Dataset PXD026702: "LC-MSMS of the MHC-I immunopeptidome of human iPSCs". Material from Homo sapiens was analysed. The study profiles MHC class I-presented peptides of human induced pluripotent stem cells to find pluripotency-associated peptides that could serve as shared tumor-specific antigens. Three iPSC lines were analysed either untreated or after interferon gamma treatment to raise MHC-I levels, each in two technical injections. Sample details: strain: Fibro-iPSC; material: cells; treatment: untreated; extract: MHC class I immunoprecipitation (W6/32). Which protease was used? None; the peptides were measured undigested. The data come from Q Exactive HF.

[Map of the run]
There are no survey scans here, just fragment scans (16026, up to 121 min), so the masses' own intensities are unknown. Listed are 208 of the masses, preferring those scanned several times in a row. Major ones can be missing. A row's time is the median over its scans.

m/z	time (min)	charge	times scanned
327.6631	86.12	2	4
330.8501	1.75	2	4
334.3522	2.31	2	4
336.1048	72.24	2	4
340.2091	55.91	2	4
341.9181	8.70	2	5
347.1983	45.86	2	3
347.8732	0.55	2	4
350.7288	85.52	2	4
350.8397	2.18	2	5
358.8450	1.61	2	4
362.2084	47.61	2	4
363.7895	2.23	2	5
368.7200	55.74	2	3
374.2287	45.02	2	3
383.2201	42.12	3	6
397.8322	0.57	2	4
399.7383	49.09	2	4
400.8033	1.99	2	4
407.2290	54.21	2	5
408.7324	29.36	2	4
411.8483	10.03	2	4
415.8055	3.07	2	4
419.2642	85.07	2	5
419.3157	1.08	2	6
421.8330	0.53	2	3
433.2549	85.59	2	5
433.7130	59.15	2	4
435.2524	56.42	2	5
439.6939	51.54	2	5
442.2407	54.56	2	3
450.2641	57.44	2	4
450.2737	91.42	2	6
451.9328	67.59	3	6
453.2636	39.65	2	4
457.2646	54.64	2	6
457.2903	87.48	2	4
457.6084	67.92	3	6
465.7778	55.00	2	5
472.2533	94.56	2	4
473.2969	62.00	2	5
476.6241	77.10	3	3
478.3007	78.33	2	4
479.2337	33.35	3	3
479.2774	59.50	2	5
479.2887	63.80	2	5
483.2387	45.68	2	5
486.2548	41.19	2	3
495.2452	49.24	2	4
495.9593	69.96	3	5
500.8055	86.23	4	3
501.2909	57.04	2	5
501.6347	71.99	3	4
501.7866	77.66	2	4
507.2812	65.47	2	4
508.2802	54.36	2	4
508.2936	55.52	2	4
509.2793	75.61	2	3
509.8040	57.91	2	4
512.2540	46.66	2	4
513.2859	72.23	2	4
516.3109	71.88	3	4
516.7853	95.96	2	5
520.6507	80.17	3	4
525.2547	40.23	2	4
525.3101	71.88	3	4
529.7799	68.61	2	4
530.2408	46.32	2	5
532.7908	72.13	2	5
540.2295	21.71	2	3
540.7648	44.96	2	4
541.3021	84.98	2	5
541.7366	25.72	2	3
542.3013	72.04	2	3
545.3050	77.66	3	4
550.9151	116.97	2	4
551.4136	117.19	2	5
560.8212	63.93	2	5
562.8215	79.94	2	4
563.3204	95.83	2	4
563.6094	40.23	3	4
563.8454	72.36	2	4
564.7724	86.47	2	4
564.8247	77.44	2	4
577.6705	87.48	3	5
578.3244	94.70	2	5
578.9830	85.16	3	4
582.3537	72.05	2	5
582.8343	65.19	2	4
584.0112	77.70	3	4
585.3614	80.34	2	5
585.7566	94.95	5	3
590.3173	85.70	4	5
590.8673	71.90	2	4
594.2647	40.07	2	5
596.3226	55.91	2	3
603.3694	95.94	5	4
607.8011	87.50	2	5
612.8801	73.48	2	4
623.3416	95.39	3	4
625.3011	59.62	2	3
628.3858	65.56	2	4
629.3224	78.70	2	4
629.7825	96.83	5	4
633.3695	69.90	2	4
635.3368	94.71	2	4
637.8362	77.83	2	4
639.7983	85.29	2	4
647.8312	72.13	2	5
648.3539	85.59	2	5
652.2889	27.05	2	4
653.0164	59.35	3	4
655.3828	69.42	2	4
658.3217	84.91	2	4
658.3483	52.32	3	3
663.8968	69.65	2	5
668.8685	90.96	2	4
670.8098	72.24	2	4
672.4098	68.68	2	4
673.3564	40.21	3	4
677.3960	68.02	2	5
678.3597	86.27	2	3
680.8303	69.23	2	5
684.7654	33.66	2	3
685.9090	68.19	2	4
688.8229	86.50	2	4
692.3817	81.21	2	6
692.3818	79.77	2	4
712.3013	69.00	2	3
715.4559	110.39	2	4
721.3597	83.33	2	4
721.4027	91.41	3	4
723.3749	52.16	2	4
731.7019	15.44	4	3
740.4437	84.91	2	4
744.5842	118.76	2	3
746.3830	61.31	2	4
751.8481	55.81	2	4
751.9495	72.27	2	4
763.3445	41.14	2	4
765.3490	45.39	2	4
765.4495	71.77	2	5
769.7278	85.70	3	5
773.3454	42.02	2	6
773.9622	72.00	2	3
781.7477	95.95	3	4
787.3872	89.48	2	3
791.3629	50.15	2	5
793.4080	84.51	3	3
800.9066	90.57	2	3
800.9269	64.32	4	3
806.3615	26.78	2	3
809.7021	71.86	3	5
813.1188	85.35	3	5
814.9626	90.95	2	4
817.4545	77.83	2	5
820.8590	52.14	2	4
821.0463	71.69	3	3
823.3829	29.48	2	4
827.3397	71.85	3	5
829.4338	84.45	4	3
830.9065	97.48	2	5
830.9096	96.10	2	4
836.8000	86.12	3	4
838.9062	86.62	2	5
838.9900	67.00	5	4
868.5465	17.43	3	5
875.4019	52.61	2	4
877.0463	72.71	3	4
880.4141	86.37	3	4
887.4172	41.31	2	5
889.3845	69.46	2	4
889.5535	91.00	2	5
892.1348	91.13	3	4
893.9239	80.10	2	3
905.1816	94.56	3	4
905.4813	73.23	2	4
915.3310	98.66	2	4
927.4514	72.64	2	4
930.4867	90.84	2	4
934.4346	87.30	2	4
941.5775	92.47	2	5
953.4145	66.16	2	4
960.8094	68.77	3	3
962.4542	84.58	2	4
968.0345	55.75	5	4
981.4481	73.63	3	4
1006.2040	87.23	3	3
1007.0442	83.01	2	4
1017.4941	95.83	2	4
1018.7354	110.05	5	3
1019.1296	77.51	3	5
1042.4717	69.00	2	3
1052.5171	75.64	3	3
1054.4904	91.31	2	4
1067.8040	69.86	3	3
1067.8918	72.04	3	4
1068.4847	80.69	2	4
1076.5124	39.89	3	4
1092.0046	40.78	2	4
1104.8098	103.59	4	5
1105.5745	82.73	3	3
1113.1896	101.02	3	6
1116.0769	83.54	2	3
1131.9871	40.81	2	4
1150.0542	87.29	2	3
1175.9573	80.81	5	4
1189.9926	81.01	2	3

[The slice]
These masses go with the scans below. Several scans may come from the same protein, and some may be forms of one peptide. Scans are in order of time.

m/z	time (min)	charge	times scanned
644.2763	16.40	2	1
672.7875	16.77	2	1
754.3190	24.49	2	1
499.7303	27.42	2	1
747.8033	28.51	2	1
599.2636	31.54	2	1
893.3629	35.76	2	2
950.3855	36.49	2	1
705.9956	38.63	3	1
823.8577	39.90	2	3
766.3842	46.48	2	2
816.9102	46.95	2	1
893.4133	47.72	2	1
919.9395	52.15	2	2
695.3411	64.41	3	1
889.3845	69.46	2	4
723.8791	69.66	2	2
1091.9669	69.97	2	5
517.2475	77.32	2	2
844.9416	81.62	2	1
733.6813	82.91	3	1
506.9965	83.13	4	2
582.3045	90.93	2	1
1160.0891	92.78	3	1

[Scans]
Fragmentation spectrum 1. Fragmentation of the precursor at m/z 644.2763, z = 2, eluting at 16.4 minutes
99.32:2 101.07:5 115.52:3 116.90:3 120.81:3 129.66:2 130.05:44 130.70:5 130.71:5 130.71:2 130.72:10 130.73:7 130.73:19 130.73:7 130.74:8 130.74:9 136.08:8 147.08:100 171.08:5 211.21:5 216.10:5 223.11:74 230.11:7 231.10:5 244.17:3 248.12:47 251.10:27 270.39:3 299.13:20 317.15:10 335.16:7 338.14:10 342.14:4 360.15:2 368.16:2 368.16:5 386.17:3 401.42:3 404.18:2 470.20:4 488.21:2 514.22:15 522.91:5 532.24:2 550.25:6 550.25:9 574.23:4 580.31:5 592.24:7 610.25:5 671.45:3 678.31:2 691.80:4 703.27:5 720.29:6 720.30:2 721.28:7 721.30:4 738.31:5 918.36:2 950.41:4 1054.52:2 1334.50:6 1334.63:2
Labelled peaks: 147.08 y1; 248.12 y2; 335.16 y3; 550.25 y6; 678.31 y7; 950.41 y10; 251.10 b2; 338.14 b3; 610.25 b6; 738.31 b7; 130.05 y1-NH3; 230.11 y2-H2O; 231.10 y2-NH3; 317.15 y3-H2O; 532.24 y6-H2O; 592.24 b6-H2O; 720.30 b7-H2O; 721.28 b7-NH3; 223.11 a2; 216.10 int. NT; 360.15 int. SGNT; 101.07 imm. Q; 136.08 imm. Y
Peptide candidates:
1) SYSGNTQGGTSTQ (prob. 99%)

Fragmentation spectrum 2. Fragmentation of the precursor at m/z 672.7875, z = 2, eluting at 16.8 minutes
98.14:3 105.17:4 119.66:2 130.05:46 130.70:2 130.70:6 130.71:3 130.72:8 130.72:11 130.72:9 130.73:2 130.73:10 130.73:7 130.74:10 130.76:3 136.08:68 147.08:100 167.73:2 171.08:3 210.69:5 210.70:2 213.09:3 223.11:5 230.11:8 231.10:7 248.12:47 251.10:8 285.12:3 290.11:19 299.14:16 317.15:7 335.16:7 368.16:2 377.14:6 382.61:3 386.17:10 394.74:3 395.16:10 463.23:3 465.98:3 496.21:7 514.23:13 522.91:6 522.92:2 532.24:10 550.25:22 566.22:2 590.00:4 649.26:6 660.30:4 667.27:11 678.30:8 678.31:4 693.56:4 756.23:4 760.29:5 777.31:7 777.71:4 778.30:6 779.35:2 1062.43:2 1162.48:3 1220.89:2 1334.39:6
Compared with scan 1, this peptide measures about 57.02 Da heavier. Recurring here: that scan's y1, y2, y3, y6 and y7. Shifted by that mass: that scan's b3 to 395.16 (b4 here), b6 to 667.27 (b7 here).
Labelled peaks: 147.08 y1; 248.12 y2; 335.16 y3; 550.25 y6; 678.31 y7; 779.35 y8; 395.16 b4; 566.22 b6; 667.27 b7; 130.05 y1-NH3; 230.11 y2-H2O; 231.10 y2-NH3; 317.15 y3-H2O; 532.24 y6-H2O; 660.30 y7-H2O; 290.11 b3-H2O; 377.14 b4-H2O; 649.26 b7-H2O; 777.31 b8-H2O; 778.30 b8-NH3; 223.11 int. SY-CO; 251.10 int. SY; 136.08 imm. Y
Peptide candidates:
1) GSYSGNTQGGTSTQ (prob. 99%)

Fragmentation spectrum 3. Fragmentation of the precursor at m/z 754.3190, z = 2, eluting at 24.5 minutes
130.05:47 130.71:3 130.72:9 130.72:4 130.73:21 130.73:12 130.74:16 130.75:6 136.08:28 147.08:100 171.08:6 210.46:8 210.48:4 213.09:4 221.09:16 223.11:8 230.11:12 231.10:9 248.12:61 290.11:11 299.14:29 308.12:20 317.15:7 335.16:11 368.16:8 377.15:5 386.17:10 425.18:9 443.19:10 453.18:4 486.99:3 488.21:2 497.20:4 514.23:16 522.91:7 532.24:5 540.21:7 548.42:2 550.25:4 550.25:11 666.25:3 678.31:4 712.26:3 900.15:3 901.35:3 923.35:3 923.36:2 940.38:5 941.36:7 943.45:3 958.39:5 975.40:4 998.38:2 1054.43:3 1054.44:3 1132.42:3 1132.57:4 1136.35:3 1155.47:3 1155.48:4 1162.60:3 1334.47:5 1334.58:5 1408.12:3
Against scan 2, this peptide measures about 163.06 Da heavier. Shared peaks include scan 2's y1, y2, y3, y6 and y7.
Labelled peaks: 147.08 y1; 248.12 y2; 335.16 y3; 550.25 y6; 678.31 y7; 221.09 b2; 308.12 b3; 958.39 b9; 130.05 y1-NH3; 230.11 y2-H2O; 231.10 y2-NH3; 317.15 y3-H2O; 532.24 y6-H2O; 290.11 b3-H2O; 453.18 b4-H2O; 540.21 b5-H2O; 712.26 b7-NH3; 940.38 b9-H2O; 941.36 b9-NH3; 998.38 b10-NH3; 1054.43 b11-H2O; 1155.47 b12-H2O; 136.08 imm. Y
Peptide candidates:
1) YGSYSGNTQGGTSTQ (prob. 99%)

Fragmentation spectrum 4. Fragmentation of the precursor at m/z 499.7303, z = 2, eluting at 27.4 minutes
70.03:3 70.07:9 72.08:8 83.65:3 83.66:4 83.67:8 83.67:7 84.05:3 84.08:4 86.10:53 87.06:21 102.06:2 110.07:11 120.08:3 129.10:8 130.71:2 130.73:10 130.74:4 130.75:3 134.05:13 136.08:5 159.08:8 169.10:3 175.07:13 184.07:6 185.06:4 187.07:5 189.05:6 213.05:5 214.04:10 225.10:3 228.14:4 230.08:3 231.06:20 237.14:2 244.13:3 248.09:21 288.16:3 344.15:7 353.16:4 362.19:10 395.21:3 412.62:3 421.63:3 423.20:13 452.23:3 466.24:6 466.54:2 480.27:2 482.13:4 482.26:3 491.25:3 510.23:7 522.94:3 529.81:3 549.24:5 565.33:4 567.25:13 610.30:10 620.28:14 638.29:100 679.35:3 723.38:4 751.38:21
Labelled peaks: 134.05 y1; 248.09 y2; 187.07 b2; 423.20 b4; 510.23 b5; 567.25 b6; 638.29 b7; 751.38 b8; 230.08 y2-H2O; 231.06 y2-NH3; 344.15 y3-NH3; 549.24 b6-H2O; 620.28 b7-H2O; 159.08 a2; 395.21 a4; 610.30 a7; 723.38 a8; 225.10 int. HS; 228.14 int. LN; 237.14 int. VH; 353.16 int. HSGA; 72.08 imm. V; 86.10 imm. L/I; 87.06 imm. N; 110.07 imm. H
Peptide candidates:
1) DAVHSGALND (prob. 99%)

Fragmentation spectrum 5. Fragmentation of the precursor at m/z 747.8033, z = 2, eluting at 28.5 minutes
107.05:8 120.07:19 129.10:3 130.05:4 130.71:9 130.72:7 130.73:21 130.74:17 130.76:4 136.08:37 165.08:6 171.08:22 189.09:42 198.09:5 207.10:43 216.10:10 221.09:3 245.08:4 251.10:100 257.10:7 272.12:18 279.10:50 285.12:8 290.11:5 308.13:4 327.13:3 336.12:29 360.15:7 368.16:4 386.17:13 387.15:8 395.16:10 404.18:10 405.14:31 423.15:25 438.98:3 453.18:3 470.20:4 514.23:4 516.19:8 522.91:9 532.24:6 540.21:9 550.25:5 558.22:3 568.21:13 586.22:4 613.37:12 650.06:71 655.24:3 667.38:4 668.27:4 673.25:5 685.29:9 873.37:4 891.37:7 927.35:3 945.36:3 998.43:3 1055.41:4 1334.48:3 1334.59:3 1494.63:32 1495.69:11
Labelled peaks: 120.07 y1; 207.10 y2; 550.25 y6; 279.10 b2; 336.12 b3; 423.15 b4; 586.22 b5; 673.25 b6; 945.36 b9; 189.09 y2-H2O; 404.18 y5-H2O; 532.24 y6-H2O; 891.37 y10-H2O; 405.14 b4-H2O; 568.21 b5-H2O; 655.24 b6-H2O; 927.35 b9-H2O; 1055.41 b10-H2O; 251.10 a2; 308.13 a3; 395.16 a4; 558.22 a5; 198.09 int. NT-H2O; 216.10 int. NT; 221.09 int. YG; 360.15 int. SGNT; 136.08 imm. Y
Peptide candidates:
1) DYGSYSGNTQGGTST (prob. 99%)

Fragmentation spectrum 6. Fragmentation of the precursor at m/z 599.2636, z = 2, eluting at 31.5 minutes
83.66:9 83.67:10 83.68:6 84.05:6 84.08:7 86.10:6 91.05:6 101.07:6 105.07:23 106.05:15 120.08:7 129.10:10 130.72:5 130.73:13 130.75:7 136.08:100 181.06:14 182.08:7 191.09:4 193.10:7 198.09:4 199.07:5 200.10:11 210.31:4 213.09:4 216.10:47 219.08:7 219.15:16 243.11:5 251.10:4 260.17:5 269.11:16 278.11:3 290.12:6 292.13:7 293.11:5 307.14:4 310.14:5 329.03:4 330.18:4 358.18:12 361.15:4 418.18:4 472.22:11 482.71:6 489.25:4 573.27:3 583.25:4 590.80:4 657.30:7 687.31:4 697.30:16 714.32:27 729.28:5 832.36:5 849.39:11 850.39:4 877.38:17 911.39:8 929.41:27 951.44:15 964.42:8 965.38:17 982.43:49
Labelled peaks: 106.05 y1; 269.11 y2; 982.43 y9; 216.10 b2; 573.27 b5; 687.31 b6; 929.41 b9; 251.10 y2-H2O; 964.42 y9-H2O; 198.09 b2-H2O; 199.07 b2-NH3; 243.11 int. NQ; 278.11 int. YN; 358.18 int. PPY; 472.22 int. PPYN; 657.30 int. PPYNQG; 84.05 imm. Q-NH3; 101.07 imm. Q; 136.08 imm. Y
Peptide candidates:
1) SQPPYNQGGYS (prob. 99%)

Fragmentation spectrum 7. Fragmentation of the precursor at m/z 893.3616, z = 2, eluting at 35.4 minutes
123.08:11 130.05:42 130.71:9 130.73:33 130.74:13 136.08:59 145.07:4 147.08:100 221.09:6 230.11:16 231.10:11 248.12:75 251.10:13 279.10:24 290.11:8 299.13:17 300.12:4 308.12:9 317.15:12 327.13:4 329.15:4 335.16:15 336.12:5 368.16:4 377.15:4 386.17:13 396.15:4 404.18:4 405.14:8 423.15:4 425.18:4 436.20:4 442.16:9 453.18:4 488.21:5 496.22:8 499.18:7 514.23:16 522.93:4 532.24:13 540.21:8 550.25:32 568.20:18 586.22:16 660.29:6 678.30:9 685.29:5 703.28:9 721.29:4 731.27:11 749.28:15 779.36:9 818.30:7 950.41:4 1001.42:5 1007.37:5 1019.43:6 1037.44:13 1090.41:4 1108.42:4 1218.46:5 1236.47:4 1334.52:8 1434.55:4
Relative to scan 3, this peptide measures about 278.09 Da heavier. The peaks in common include scan 3's y1, y2, y3, y6 and y7. Shifted by that mass: scan 3's b2 to 499.18 (b4 here), b3 to 586.22 (b5 here), b9 to 1236.47 (b11 here).
Labelled peaks: 147.08 y1; 248.12 y2; 335.16 y3; 436.20 y4; 550.25 y6; 678.30 y7; 779.36 y8; 950.41 y10; 1037.44 y11; 279.10 b2; 442.16 b3; 499.18 b4; 586.22 b5; 749.28 b6; 1007.37 b9; 1108.42 b10; 1236.47 b11; 130.05 y1-NH3; 230.11 y2-H2O; 231.10 y2-NH3; 317.15 y3-H2O; 532.24 y6-H2O; 660.29 y7-H2O; 1019.43 y11-H2O; 568.20 b5-H2O; 731.27 b6-H2O; 818.30 b7-H2O; 1090.41 b10-H2O; 1218.46 b11-H2O; 1434.55 b14-NH3; 251.10 a2; 721.29 a6; 221.09 int. YG; 290.11 int. YGS-H2O; 308.12 int. YGS; 336.12 int. DYG; 423.15 int. DYGS; 136.08 imm. Y
Peptide candidates:
1) YDYGSYSGNTQGGTSTQ (prob. 99%)

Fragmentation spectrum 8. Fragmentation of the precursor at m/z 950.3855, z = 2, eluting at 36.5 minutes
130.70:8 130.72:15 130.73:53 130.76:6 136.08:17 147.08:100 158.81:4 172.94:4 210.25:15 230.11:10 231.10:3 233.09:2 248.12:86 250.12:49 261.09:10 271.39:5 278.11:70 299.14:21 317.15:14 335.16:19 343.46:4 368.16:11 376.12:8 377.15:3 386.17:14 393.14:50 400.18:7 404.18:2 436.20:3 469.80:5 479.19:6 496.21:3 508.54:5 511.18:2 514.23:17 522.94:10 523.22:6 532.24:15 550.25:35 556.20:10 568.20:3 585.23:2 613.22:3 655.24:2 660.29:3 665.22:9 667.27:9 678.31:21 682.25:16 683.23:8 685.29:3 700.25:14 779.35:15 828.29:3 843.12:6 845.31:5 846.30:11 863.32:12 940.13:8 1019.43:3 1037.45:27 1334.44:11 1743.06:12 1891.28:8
Against scan 7, this peptide measures about 114.05 Da heavier. Recurring here: that scan's y1, y2, y3, y4, y6, y7, y8 and y11. Shifted by that mass: scan 7's b2 to 393.14 (b3 here), b3 to 556.20 (b4 here), b4 to 613.22 (b5 here), b5 to 700.25 (b6 here), b6 to 863.32 (b7 here).
Labelled peaks: 147.08 y1; 248.12 y2; 335.16 y3; 436.20 y4; 550.25 y6; 678.31 y7; 779.35 y8; 1037.45 y11; 278.11 b2; 393.14 b3; 556.20 b4; 613.22 b5; 700.25 b6; 863.32 b7; 230.11 y2-H2O; 231.10 y2-NH3; 317.15 y3-H2O; 532.24 y6-H2O; 660.29 y7-H2O; 1019.43 y11-H2O; 261.09 b2-NH3; 376.12 b3-NH3; 682.25 b6-H2O; 683.23 b6-NH3; 845.31 b7-H2O; 846.30 b7-NH3; 250.12 a2; 585.23 a5; 136.08 imm. Y
Peptide candidates:
1) NYDYGSYSGNTQGGTSTQ (prob. 99%)

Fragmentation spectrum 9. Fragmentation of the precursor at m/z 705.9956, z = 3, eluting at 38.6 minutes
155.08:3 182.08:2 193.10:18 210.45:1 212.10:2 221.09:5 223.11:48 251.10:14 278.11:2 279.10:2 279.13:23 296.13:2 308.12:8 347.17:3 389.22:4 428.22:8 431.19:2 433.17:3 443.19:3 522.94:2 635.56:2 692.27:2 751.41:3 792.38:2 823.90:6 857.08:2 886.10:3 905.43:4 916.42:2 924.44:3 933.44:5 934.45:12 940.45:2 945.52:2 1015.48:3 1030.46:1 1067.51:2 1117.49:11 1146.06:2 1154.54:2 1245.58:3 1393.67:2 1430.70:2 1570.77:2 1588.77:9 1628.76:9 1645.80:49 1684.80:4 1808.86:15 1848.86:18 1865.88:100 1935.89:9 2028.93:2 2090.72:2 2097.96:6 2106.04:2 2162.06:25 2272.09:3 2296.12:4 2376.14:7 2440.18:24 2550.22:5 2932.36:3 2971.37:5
Labelled peaks: 182.08 y1; 296.13 y2; 1030.46 y8; 1117.49 y9; 1245.58 y10; 1430.70 y12; 1588.77 y14; 1645.80 y15; 1808.86 y16; 1865.88 y17; 933.44 y17++; 2028.93 y18; 251.10 b2; 308.12 b3; 278.11 y2-H2O; 279.10 y2-NH3; 1570.77 y14-H2O; 1628.76 y15-NH3; 1848.86 y17-NH3; 924.44 y17-H2O++; 223.11 a2; 193.10 int. YG-CO; 221.09 int. YG
Peptide candidates:
1) SYGYGGTGKKSTNSRFENY (prob. 99%)

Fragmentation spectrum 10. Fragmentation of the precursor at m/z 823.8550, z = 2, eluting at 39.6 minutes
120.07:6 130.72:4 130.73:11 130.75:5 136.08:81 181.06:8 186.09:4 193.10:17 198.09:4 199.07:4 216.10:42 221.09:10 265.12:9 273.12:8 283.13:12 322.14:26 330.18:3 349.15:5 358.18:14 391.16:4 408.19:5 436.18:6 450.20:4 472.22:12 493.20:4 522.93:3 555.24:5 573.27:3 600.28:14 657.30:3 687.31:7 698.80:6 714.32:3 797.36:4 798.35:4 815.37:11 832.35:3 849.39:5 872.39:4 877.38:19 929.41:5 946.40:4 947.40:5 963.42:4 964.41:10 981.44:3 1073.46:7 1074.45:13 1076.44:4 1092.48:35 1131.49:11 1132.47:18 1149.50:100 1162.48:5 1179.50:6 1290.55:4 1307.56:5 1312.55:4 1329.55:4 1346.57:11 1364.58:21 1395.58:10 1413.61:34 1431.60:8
Against scan 6, the neutral mass is about 449.18 Da heavier. Shared peaks include that scan's b2, b5, b6 and b9. Shifted by that mass: that scan's y1 to 555.24 (y5 here), y9 to 1431.60 (y13 here).
Labelled peaks: 120.07 y1; 283.13 y2; 555.24 y5; 832.35 y8; 1074.45 y10; 1431.60 y13; 216.10 b2; 573.27 b5; 687.31 b6; 815.37 b7; 872.39 b8; 929.41 b9; 1092.48 b10; 1179.50 b11; 1307.56 b12; 1364.58 b13; 265.12 y2-H2O; 322.14 y3-H2O; 450.20 y4-H2O; 1413.61 y13-H2O; 198.09 b2-H2O; 199.07 b2-NH3; 797.36 b7-H2O; 798.35 b7-NH3; 1162.48 b11-NH3; 1290.55 b12-NH3; 1346.57 b13-H2O; 186.09 int. QG; 193.10 int. GY-CO; 221.09 int. GY; 273.12 int. SQG; 349.15 int. QGY; 358.18 int. PPY; 436.18 int. GYSQ; 472.22 int. PPYN; 600.28 int. PPYNQ; 657.30 int. PPYNQG; 136.08 imm. Y
Peptide candidates:
1) SQPPYNQGGYSQGYT (prob. 99%)

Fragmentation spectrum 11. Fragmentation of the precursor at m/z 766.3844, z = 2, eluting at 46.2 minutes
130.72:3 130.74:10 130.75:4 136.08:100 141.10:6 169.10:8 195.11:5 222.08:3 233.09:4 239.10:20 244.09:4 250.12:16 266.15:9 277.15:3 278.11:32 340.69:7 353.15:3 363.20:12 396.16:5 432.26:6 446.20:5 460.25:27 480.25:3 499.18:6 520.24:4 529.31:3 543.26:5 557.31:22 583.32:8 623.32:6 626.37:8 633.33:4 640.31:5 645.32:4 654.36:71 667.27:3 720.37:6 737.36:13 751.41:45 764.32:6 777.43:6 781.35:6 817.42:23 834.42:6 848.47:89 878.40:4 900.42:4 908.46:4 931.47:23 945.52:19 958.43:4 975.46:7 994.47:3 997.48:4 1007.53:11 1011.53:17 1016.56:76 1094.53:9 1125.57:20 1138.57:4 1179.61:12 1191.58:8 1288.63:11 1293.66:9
Labelled peaks: 239.10 y2; 353.15 y3; 781.35 y7; 878.40 y8; 975.46 y9; 169.10 b2; 266.15 b3; 363.20 b4; 460.25 b5; 557.31 b6; 654.36 b7; 751.41 b8; 848.47 b9; 945.52 b10; 1016.56 b11; 1179.61 b12; 1293.66 b13; 499.18 y4-NH3; 667.27 y6-NH3; 764.32 y7-NH3; 958.43 y9-NH3; 141.10 a2; 432.26 a5; 529.31 a6; 626.37 a7; 195.11 int. PP; 250.12 int. YN-CO; 278.11 int. YN; 446.20 int. PAYN; 543.26 int. PPAYN; 583.32 int. PPPPPP; 623.32 int. PPPPAY; 640.31 int. PPPAYN; 136.08 imm. Y
Peptide candidates:
1) APPPPPPPPPAYNYG (prob. 95%)

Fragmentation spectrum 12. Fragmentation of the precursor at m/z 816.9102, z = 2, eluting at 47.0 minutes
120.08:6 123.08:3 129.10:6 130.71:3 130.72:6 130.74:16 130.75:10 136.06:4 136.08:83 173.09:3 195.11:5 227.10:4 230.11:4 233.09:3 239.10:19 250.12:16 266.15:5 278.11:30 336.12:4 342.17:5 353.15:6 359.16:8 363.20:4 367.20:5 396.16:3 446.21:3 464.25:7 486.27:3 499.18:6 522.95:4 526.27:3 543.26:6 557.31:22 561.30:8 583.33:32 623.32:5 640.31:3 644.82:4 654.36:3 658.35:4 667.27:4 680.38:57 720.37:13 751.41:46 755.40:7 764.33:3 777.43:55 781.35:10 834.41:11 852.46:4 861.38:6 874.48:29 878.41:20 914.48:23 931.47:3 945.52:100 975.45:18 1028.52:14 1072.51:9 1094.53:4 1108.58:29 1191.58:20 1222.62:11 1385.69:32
Relative to scan 11, this peptide measures about 101.05 Da heavier. Recurring here: that scan's y2, y3, y7, y8 and y9. Shifted by that mass: that scan's b3 to 367.20 (b4 here), b4 to 464.25 (b5 here), b5 to 561.30 (b6 here), b6 to 658.35 (b7 here), b7 to 755.40 (b8 here).
Labelled peaks: 239.10 y2; 353.15 y3; 781.35 y7; 878.41 y8; 975.45 y9; 1072.51 y10; 173.09 b2; 367.20 b4; 464.25 b5; 561.30 b6; 658.35 b7; 755.40 b8; 852.46 b9; 336.12 y3-NH3; 499.18 y4-NH3; 667.27 y6-NH3; 764.33 y7-NH3; 861.38 y8-NH3; 266.15 int. APP; 363.20 int. APPP; 446.21 int. PAYN; 486.27 int. PPPPP; 526.27 int. PPPAY; 543.26 int. PPAYN; 557.31 int. PPPPPA; 583.33 int. PPPPPP; 623.32 int. PPPPAY; 640.31 int. PPPAYN; 136.08 imm. Y
Peptide candidates:
1) TAPPPPPPPPPAYNYG (prob. 99%)

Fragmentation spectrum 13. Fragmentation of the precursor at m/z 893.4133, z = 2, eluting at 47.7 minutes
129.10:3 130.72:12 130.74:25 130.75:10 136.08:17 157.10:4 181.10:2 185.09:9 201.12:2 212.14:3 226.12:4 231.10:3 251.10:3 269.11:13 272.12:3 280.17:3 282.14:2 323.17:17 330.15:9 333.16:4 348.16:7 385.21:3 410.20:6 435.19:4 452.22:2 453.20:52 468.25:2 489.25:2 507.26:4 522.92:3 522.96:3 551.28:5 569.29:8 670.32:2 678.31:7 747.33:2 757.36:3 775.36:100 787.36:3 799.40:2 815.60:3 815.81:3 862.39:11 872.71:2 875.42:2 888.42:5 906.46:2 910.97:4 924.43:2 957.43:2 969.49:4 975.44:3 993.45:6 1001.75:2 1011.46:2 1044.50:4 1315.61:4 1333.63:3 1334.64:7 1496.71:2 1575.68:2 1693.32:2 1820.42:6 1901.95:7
Labelled peaks: 269.11 y2; 453.20 y4; 678.31 y6; 775.36 y7; 862.39 y8; 924.43 b9; 1011.46 b10; 1333.63 b13; 251.10 y2-H2O; 435.19 y4-H2O; 757.36 y7-H2O; 272.12 b3-H2O; 569.29 b6-H2O; 993.45 b10-H2O; 1315.61 b13-H2O; 157.10 int. SP-CO; 185.09 int. SP; 201.12 int. TV; 226.12 int. PQ; 282.14 int. SPP; 323.17 int. PPQ; 330.15 int. YSP-H2O; 348.16 int. YSP; 385.21 int. PTVS; 410.20 int. SPPQ; 507.26 int. PPQPS; 670.32 int. PPQPSY; 136.08 imm. Y
Peptide candidates:
1) TSTPTVSSYSPPQPSYS (prob. 90%)

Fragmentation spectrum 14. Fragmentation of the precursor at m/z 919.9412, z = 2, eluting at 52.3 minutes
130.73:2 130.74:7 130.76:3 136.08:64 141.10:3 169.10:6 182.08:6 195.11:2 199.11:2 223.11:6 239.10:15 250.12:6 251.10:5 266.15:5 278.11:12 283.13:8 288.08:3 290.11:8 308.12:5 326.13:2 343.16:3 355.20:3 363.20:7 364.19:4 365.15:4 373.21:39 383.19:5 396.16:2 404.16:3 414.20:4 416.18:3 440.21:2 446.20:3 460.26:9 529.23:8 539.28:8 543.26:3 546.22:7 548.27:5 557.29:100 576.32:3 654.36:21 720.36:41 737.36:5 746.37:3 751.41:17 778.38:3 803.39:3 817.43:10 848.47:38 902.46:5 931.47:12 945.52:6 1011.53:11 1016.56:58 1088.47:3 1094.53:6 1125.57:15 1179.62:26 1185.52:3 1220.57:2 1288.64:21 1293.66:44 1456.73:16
Relative to scan 11, this peptide measures about 307.11 Da heavier. Recurring here: scan 11's b7, b8, b9, b10, b11, b12, b13 and y2. Moved by the same mass: scan 11's y7 to 1088.47 (y10 here), y8 to 1185.52 (y11 here).
Labelled peaks: 239.10 y2; 326.13 y3; 546.22 y5; 1088.47 y10; 1185.52 y11; 169.10 b2; 266.15 b3; 363.20 b4; 460.26 b5; 654.36 b7; 751.41 b8; 848.47 b9; 945.52 b10; 1016.56 b11; 1179.62 b12; 1293.66 b13; 1456.73 b14; 308.12 y3-H2O; 365.15 y4-H2O; 141.10 a2; 195.11 int. PP; 223.11 int. SY-CO; 250.12 int. YN-CO; 251.10 int. SY; 278.11 int. YN; 446.20 int. PAYN; 543.26 int. PPAYN; 136.08 imm. Y
Peptide candidates:
1) APPPPPPPPPAYNYGSYG (prob. 99%)

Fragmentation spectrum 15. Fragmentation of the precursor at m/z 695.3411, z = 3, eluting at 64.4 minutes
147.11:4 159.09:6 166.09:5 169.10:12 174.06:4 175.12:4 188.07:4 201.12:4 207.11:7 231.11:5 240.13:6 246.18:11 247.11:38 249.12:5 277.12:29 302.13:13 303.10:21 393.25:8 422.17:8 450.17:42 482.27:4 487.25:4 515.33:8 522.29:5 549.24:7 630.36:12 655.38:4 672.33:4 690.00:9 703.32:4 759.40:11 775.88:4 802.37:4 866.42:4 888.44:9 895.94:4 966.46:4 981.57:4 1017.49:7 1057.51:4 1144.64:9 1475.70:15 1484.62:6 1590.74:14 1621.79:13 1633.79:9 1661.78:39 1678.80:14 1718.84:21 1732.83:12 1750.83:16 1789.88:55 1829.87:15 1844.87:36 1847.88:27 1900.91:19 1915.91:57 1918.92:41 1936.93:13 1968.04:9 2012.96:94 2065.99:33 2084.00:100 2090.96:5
Labelled peaks: 166.09 y1; 1844.87 y16; 1915.91 y17; 2012.96 y18; 169.10 b2; 240.13 b3; 482.27 b6; 1475.70 b15; 1661.78 b16; 1789.88 b17; 1918.92 b18; 277.12 y2-H2O; 866.42 b10-NH3; 1900.91 b18-H2O; 1633.79 a16; 2084.00 prec; 159.09 imm. W
Peptide candidates:
1) APAGGKASWGADRSYWKEF (prob. 90%)

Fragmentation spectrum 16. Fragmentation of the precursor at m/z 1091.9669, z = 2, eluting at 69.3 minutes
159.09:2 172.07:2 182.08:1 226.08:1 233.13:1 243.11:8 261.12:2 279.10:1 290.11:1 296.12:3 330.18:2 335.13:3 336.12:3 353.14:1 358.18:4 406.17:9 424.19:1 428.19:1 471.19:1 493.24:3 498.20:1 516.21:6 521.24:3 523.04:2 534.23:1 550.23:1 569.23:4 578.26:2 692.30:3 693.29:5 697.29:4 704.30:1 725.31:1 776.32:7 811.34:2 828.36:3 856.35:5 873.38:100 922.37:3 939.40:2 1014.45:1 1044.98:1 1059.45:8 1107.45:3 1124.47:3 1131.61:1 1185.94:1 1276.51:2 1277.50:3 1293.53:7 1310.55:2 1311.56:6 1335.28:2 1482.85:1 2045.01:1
Labelled peaks: 182.08 y1; 296.12 y2; 353.14 y3; 516.21 y4; 776.32 y6; 873.38 y7; 1059.45 y8; 243.11 b2; 406.17 b3; 569.23 b4; 697.29 b5; 811.34 b6; 939.40 b7; 1124.47 b9; 1310.55 b10; 279.10 y2-NH3; 335.13 y3-H2O; 336.12 y3-NH3; 498.20 y4-H2O; 856.35 y7-NH3; 226.08 b2-NH3; 922.37 b7-NH3; 1107.45 b9-NH3; 1293.53 b10-NH3; 172.07 int. GN; 233.13 int. PY-CO; 261.12 int. PY; 358.18 int. PPY; 424.19 int. PYY; 428.19 int. QNQG; 521.24 int. PPYY; 534.23 int. YQNQ; 578.26 int. PPYYG; 692.30 int. PPYYGN; 159.09 imm. W
Peptide candidates:
1) NQYYQNQGQWPPYYGNY (prob. 99%)

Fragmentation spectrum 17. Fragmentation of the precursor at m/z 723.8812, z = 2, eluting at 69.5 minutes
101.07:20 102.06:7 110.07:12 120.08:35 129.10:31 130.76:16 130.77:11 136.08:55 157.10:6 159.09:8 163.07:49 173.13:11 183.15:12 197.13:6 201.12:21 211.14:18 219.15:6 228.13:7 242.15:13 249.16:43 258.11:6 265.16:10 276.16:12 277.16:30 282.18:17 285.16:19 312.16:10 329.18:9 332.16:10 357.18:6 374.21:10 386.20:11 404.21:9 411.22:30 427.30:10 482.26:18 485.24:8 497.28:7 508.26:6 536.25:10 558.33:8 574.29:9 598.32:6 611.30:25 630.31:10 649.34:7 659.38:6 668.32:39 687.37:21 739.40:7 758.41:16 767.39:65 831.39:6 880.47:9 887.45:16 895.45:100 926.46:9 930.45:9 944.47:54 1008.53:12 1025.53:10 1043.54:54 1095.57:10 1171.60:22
Labelled peaks: 163.07 y2; 276.16 y3; 404.21 y4; 277.16 b2; 374.21 b3; 558.33 b5; 687.37 b6; 758.41 b7; 887.45 b8; 944.47 b9; 1043.54 b10; 1171.60 b11; 386.20 y4-H2O; 926.46 b9-H2O; 1025.53 b10-H2O; 249.16 a2; 659.38 a6; 258.11 int. AEG; 282.18 int. PLA; 285.16 int. GVQ; 329.18 int. QIS; 357.18 int. AEGV; 411.22 int. PLAE; 482.26 int. PLAEA; 611.30 int. PLAEAE; 101.07 imm. Q; 102.06 imm. E; 136.08 imm. Y
Peptide candidates:
1) IYPLAEAEGVQISG (prob. 99%)

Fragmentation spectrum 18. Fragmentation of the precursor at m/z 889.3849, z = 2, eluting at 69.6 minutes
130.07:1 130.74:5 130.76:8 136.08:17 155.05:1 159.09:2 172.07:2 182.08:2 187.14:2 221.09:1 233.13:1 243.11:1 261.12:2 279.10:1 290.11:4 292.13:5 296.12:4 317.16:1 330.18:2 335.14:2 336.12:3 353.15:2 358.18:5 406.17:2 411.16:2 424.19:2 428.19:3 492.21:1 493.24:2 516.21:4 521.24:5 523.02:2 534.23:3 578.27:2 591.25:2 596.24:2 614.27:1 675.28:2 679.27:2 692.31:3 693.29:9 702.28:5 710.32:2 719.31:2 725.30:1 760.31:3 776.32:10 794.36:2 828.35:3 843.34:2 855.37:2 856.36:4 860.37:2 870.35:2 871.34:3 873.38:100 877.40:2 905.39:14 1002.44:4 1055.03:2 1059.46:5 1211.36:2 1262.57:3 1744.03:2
Compared with scan 16, the neutral mass is about 405.16 Da lighter. The peaks in common include that scan's y1, y2, y3, y4, y6, y7 and y8. Shifted by that mass: that scan's b5 to 292.13 (b2 here), b6 to 406.17 (b3 here), b7 to 534.23 (b4 here), b9 to 719.31 (b6 here), b10 to 905.39 (b7 here).
Labelled peaks: 182.08 y1; 296.12 y2; 353.15 y3; 516.21 y4; 679.27 y5; 776.32 y6; 873.38 y7; 1059.46 y8; 292.13 b2; 406.17 b3; 534.23 b4; 591.25 b5; 719.31 b6; 905.39 b7; 1002.44 b8; 1262.57 b10; 279.10 y2-NH3; 335.14 y3-H2O; 336.12 y3-NH3; 856.36 y7-NH3; 702.28 b6-NH3; 877.40 a7; 172.07 int. GN; 221.09 int. YG; 233.13 int. PY-CO; 243.11 int. QN; 261.12 int. PY; 358.18 int. PPY; 424.19 int. PYY; 428.19 int. QNQG; 521.24 int. PPYY; 692.31 int. PPYYGN; 136.08 imm. Y; 159.09 imm. W
Peptide candidates:
1) YQNQGQWPPYYGNY (prob. 99%)

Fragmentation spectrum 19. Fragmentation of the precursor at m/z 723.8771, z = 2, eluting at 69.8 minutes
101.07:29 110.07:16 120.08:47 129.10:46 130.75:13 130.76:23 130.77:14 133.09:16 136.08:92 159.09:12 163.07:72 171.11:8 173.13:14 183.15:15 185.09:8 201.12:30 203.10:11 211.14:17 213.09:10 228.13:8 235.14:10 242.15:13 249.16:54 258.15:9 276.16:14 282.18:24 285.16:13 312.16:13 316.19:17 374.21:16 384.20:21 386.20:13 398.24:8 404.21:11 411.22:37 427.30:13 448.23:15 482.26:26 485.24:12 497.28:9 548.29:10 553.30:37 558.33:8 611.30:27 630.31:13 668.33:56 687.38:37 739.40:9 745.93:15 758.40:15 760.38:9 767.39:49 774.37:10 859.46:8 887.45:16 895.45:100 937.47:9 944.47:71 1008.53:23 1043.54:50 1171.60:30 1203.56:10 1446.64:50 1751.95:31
Same precursor as scan 17 and at about the same time. The peaks in common include scan 17's b7, b8, b9, b10, b11, y2, y3 and y4.
Labelled peaks: 163.07 y2; 276.16 y3; 404.21 y4; 760.38 y8; 374.21 b3; 558.33 b5; 687.38 b6; 758.40 b7; 887.45 b8; 944.47 b9; 1043.54 b10; 1171.60 b11; 258.15 y3-H2O; 386.20 y4-H2O; 249.16 a2; 859.46 a8; 282.18 int. PLA; 285.16 int. GVQ; 398.24 int. GVQI; 411.22 int. PLAE; 482.26 int. PLAEA; 611.30 int. PLAEAE; 101.07 imm. Q; 136.08 imm. Y
Peptide candidates:
1) IYPLAEAEGVQISG (prob. 99%)

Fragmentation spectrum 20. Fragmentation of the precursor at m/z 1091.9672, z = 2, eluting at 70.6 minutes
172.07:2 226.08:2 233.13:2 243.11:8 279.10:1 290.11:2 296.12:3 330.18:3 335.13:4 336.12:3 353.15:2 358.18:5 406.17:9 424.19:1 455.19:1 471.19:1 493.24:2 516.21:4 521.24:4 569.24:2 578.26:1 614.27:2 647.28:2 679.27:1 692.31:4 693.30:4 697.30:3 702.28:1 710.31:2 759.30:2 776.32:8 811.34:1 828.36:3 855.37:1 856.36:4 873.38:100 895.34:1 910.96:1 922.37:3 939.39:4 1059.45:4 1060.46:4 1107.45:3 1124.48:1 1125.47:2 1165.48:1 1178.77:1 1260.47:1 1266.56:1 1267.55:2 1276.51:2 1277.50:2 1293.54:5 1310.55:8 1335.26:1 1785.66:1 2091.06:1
Same precursor as scan 16. Recurring here: scan 16's b9, b10, y2, y3, y4, y6, y7 and y8.
Labelled peaks: 296.12 y2; 353.15 y3; 516.21 y4; 679.27 y5; 776.32 y6; 873.38 y7; 1059.45 y8; 243.11 b2; 406.17 b3; 569.24 b4; 697.30 b5; 811.34 b6; 939.39 b7; 1124.48 b9; 1310.55 b10; 279.10 y2-NH3; 335.13 y3-H2O; 336.12 y3-NH3; 759.30 y6-NH3; 856.36 y7-NH3; 226.08 b2-NH3; 922.37 b7-NH3; 1107.45 b9-NH3; 1293.54 b10-NH3; 172.07 int. GN; 358.18 int. PPY; 424.19 int. PYY; 455.19 int. QYY; 521.24 int. PPYY; 578.26 int. PPYYG; 692.31 int. PPYYGN
Peptide candidates:
1) NQYYQNQGQWPPYYGNY (prob. 99%)

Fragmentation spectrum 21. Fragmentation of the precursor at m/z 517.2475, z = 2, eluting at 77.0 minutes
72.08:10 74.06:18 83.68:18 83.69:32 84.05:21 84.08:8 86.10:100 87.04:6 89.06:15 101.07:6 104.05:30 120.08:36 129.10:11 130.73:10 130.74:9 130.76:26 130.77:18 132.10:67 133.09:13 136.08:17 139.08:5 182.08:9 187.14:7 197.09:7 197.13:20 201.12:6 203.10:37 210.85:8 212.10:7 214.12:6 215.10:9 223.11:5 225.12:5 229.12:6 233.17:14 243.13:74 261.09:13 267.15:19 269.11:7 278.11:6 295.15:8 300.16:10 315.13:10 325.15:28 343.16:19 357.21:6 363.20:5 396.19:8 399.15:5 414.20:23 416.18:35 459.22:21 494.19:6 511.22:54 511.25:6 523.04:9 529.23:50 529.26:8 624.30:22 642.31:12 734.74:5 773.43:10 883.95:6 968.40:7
Labelled peaks: 132.10 y1; 215.10 b2; 343.16 b3; 414.20 b4; 529.23 b5; 642.31 b6; 243.13 y2-H2O; 197.09 b2-H2O; 325.15 b3-H2O; 396.19 b4-H2O; 511.22 b5-H2O; 624.30 b6-H2O; 201.12 int. DL-CO; 229.12 int. DL; 261.09 int. ME; 300.16 int. ADL; 315.13 int. QAD; 416.18 int. TQAD; 74.06 imm. T; 84.05 imm. E-H2O; 86.10 imm. L/I; 101.07 imm. Q; 104.05 imm. M
Peptide candidates:
1) (ac)-ATQADLMEL (prob. 99%)

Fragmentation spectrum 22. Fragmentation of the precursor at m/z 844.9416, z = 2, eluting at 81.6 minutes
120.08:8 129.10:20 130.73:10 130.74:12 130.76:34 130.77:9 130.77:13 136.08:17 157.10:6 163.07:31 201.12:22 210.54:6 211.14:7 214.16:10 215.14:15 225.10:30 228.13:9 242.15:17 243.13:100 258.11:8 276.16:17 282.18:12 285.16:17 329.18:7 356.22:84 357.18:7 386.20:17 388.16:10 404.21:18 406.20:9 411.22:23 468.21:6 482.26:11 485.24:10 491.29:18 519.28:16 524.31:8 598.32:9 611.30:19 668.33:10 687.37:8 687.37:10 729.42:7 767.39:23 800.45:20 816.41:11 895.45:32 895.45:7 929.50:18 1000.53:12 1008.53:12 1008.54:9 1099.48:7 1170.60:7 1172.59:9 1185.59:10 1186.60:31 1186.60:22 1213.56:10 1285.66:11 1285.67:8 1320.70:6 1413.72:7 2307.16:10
Relative to scan 17, this peptide measures about 242.12 Da heavier. Shared peaks include that scan's y2, y3 and y4. Shifted by that mass: that scan's b2 to 519.28 (b4 here), b5 to 800.45 (b7 here), b6 to 929.50 (b8 here), b7 to 1000.53 (b9 here), b9 to 1186.60 (b11 here).
Labelled peaks: 163.07 y2; 276.16 y3; 404.21 y4; 1170.60 y12; 243.13 b2; 356.22 b3; 519.28 b4; 729.42 b6; 800.45 b7; 929.50 b8; 1000.53 b9; 1186.60 b11; 1285.67 b12; 1413.72 b13; 386.20 y4-H2O; 598.32 b5-H2O; 215.14 a2; 491.29 a4; 129.10 int. GV-CO; 157.10 int. GV; 201.12 int. IS; 211.14 int. PL; 214.16 int. QI-CO; 228.13 int. VQ; 242.15 int. QI; 258.11 int. AEG; 282.18 int. PLA; 285.16 int. GVQ; 329.18 int. QIS; 357.18 int. AEGV; 406.20 int. EIY; 411.22 int. PLAE; 482.26 int. PLAEA; 611.30 int. PLAEAE; 136.08 imm. Y
Peptide candidates:
1) IEIYPLAEAEGVQISG (prob. 99%)

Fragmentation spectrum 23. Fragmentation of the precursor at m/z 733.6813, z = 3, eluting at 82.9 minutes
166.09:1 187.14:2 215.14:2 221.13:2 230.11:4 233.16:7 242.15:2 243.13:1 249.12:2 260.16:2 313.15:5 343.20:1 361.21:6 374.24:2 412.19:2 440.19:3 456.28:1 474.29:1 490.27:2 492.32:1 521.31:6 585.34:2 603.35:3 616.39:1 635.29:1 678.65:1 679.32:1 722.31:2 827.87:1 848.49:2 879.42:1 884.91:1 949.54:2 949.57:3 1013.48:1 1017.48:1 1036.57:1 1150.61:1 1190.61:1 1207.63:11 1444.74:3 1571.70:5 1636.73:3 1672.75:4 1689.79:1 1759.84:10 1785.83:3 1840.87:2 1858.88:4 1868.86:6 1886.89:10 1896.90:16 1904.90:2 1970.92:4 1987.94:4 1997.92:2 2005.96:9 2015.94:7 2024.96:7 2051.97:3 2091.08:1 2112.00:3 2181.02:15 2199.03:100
Labelled peaks: 166.09 y1; 313.15 y2; 1444.74 y12; 1759.84 y15; 1896.90 y16; 2024.96 y18; 2112.00 y19; 440.19 b5; 722.31 b14++; 1571.70 b15; 1672.75 b16; 1785.83 b17; 1886.89 b18; 1017.48 b19++; 827.87 b16-H2O++; 884.91 b17-NH3++; 1868.86 b18-H2O; 2015.94 b19-H2O; 412.19 a5; 1858.88 a18; 2199.03 prec
Peptide candidates:
1) SSGAHGEEGSARMWKTLTFF (prob. 99%)

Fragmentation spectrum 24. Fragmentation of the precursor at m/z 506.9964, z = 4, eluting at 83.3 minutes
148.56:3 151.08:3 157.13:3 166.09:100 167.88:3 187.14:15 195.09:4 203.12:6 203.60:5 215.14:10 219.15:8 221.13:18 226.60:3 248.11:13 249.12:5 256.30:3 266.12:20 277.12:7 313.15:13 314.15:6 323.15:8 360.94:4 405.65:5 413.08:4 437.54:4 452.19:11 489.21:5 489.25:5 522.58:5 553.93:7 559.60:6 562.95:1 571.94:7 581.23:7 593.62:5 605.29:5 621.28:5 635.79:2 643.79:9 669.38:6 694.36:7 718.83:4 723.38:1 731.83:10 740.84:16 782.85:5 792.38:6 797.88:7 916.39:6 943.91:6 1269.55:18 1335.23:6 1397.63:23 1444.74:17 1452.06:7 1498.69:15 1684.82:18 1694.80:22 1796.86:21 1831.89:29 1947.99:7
Against scan 23, this peptide measures about 174.07 Da lighter. Recurring here: that scan's y1, y2 and y12. Shifted by that mass: that scan's b5 to 266.12 (b3 here), b15 to 1397.63 (b13 here), b16 to 1498.69 (b14 here).
Labelled peaks: 166.09 y1; 313.15 y2; 694.36 y11++; 1444.74 y12; 266.12 b3; 323.15 b4; 452.19 b5; 226.60 b5++; 581.23 b6; 1269.55 b12; 1397.63 b13; 1498.69 b14; 1684.82 y14-H2O; 248.11 b3-H2O; 740.84 b14-H2O++; 797.88 b15-NH3++; 1694.80 b16-H2O; 187.14 int. TL-CO; 195.09 int. HG; 215.14 int. TL; 221.13 int. TF-CO; 249.12 int. TF
Peptide candidates:
1) GAHGEEGSARMWKTLTFF (prob. 99%)

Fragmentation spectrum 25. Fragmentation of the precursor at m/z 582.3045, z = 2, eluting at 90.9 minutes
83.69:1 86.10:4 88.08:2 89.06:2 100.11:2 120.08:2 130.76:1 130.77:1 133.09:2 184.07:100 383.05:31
Labelled peaks: none made
Peptide candidates: no peptide assigned

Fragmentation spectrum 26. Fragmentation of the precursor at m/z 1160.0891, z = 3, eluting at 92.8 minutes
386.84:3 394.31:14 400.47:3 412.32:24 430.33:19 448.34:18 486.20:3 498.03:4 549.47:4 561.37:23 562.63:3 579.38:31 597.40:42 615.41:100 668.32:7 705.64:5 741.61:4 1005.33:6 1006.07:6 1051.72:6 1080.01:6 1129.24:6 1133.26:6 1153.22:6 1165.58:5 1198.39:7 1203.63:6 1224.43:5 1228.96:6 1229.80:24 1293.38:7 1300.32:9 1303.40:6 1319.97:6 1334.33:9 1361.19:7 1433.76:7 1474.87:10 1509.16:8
Labelled peaks: none made
Peptide candidates: none found

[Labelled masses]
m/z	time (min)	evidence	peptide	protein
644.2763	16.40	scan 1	SYSGNTQGGTSTQ	HNRNPUL1
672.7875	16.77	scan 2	GSYSGNTQGGTSTQ	HNRNPUL1
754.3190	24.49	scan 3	YGSYSGNTQGGTSTQ	HNRNPUL1
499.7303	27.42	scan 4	DAVHSGALND	TCP1
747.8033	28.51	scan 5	DYGSYSGNTQGGTST	HNRNPUL1
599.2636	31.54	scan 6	SQPPYNQGGYS	HNRNPUL1
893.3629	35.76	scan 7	YDYGSYSGNTQGGTSTQ	HNRNPUL1
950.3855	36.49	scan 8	NYDYGSYSGNTQGGTSTQ	HNRNPUL1
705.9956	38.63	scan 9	SYGYGGTGKKSTNSRFENY	HNRNPUL1
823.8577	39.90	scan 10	SQPPYNQGGYSQGYT	HNRNPUL1
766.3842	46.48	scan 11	APPPPPPPPPAYNYG	HNRNPUL1
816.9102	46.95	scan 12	TAPPPPPPPPPAYNYG	HNRNPUL1
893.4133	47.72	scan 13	TSTPTVSSYSPPQPSYS	HNRNPUL1
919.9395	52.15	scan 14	APPPPPPPPPAYNYGSYG	HNRNPUL1
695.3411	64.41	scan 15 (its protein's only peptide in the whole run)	APAGGKASWGADRSYWKEF	SEMA4B (rests on one peptide)
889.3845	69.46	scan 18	YQNQGQWPPYYGNY	HNRNPUL1
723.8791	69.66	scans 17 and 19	IYPLAEAEGVQISG	ZNF574
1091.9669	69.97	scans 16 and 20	NQYYQNQGQWPPYYGNY	HNRNPUL1
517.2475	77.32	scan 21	(ac)-ATQADLMEL	CTNNB1
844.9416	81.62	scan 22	IEIYPLAEAEGVQISG	ZNF574
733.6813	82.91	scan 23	SSGAHGEEGSARMWKTLTFF	COX6A1
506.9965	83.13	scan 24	GAHGEEGSARMWKTLTFF	COX6A1
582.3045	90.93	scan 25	unknown	-
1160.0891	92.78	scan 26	unknown	-

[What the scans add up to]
- Scans 1, 2, 3, 5, 6, 7, 8, 9, 10, 11, 12, 13, 14, 16, 18 and 20: 15 peptides of Heterogeneous nuclear ribonucleoprotein U-like protein 1 (HNRNPUL1, Q9BUJ2). These scans cover residues 301-319, 742-790 and 824-856 of its 856 residues.
- Scans 17, 19 and 22: 2 peptides of Zinc finger protein 574 (ZNF574, Q6ZN55). These scans cover residues 881-896 of its 896 residues.
- Scans 23 and 24: 2 peptides of Cytochrome c oxidase subunit 6A1, mitochondrial (COX6A1, P12074). These scans cover residues 25-44 of its 109 residues.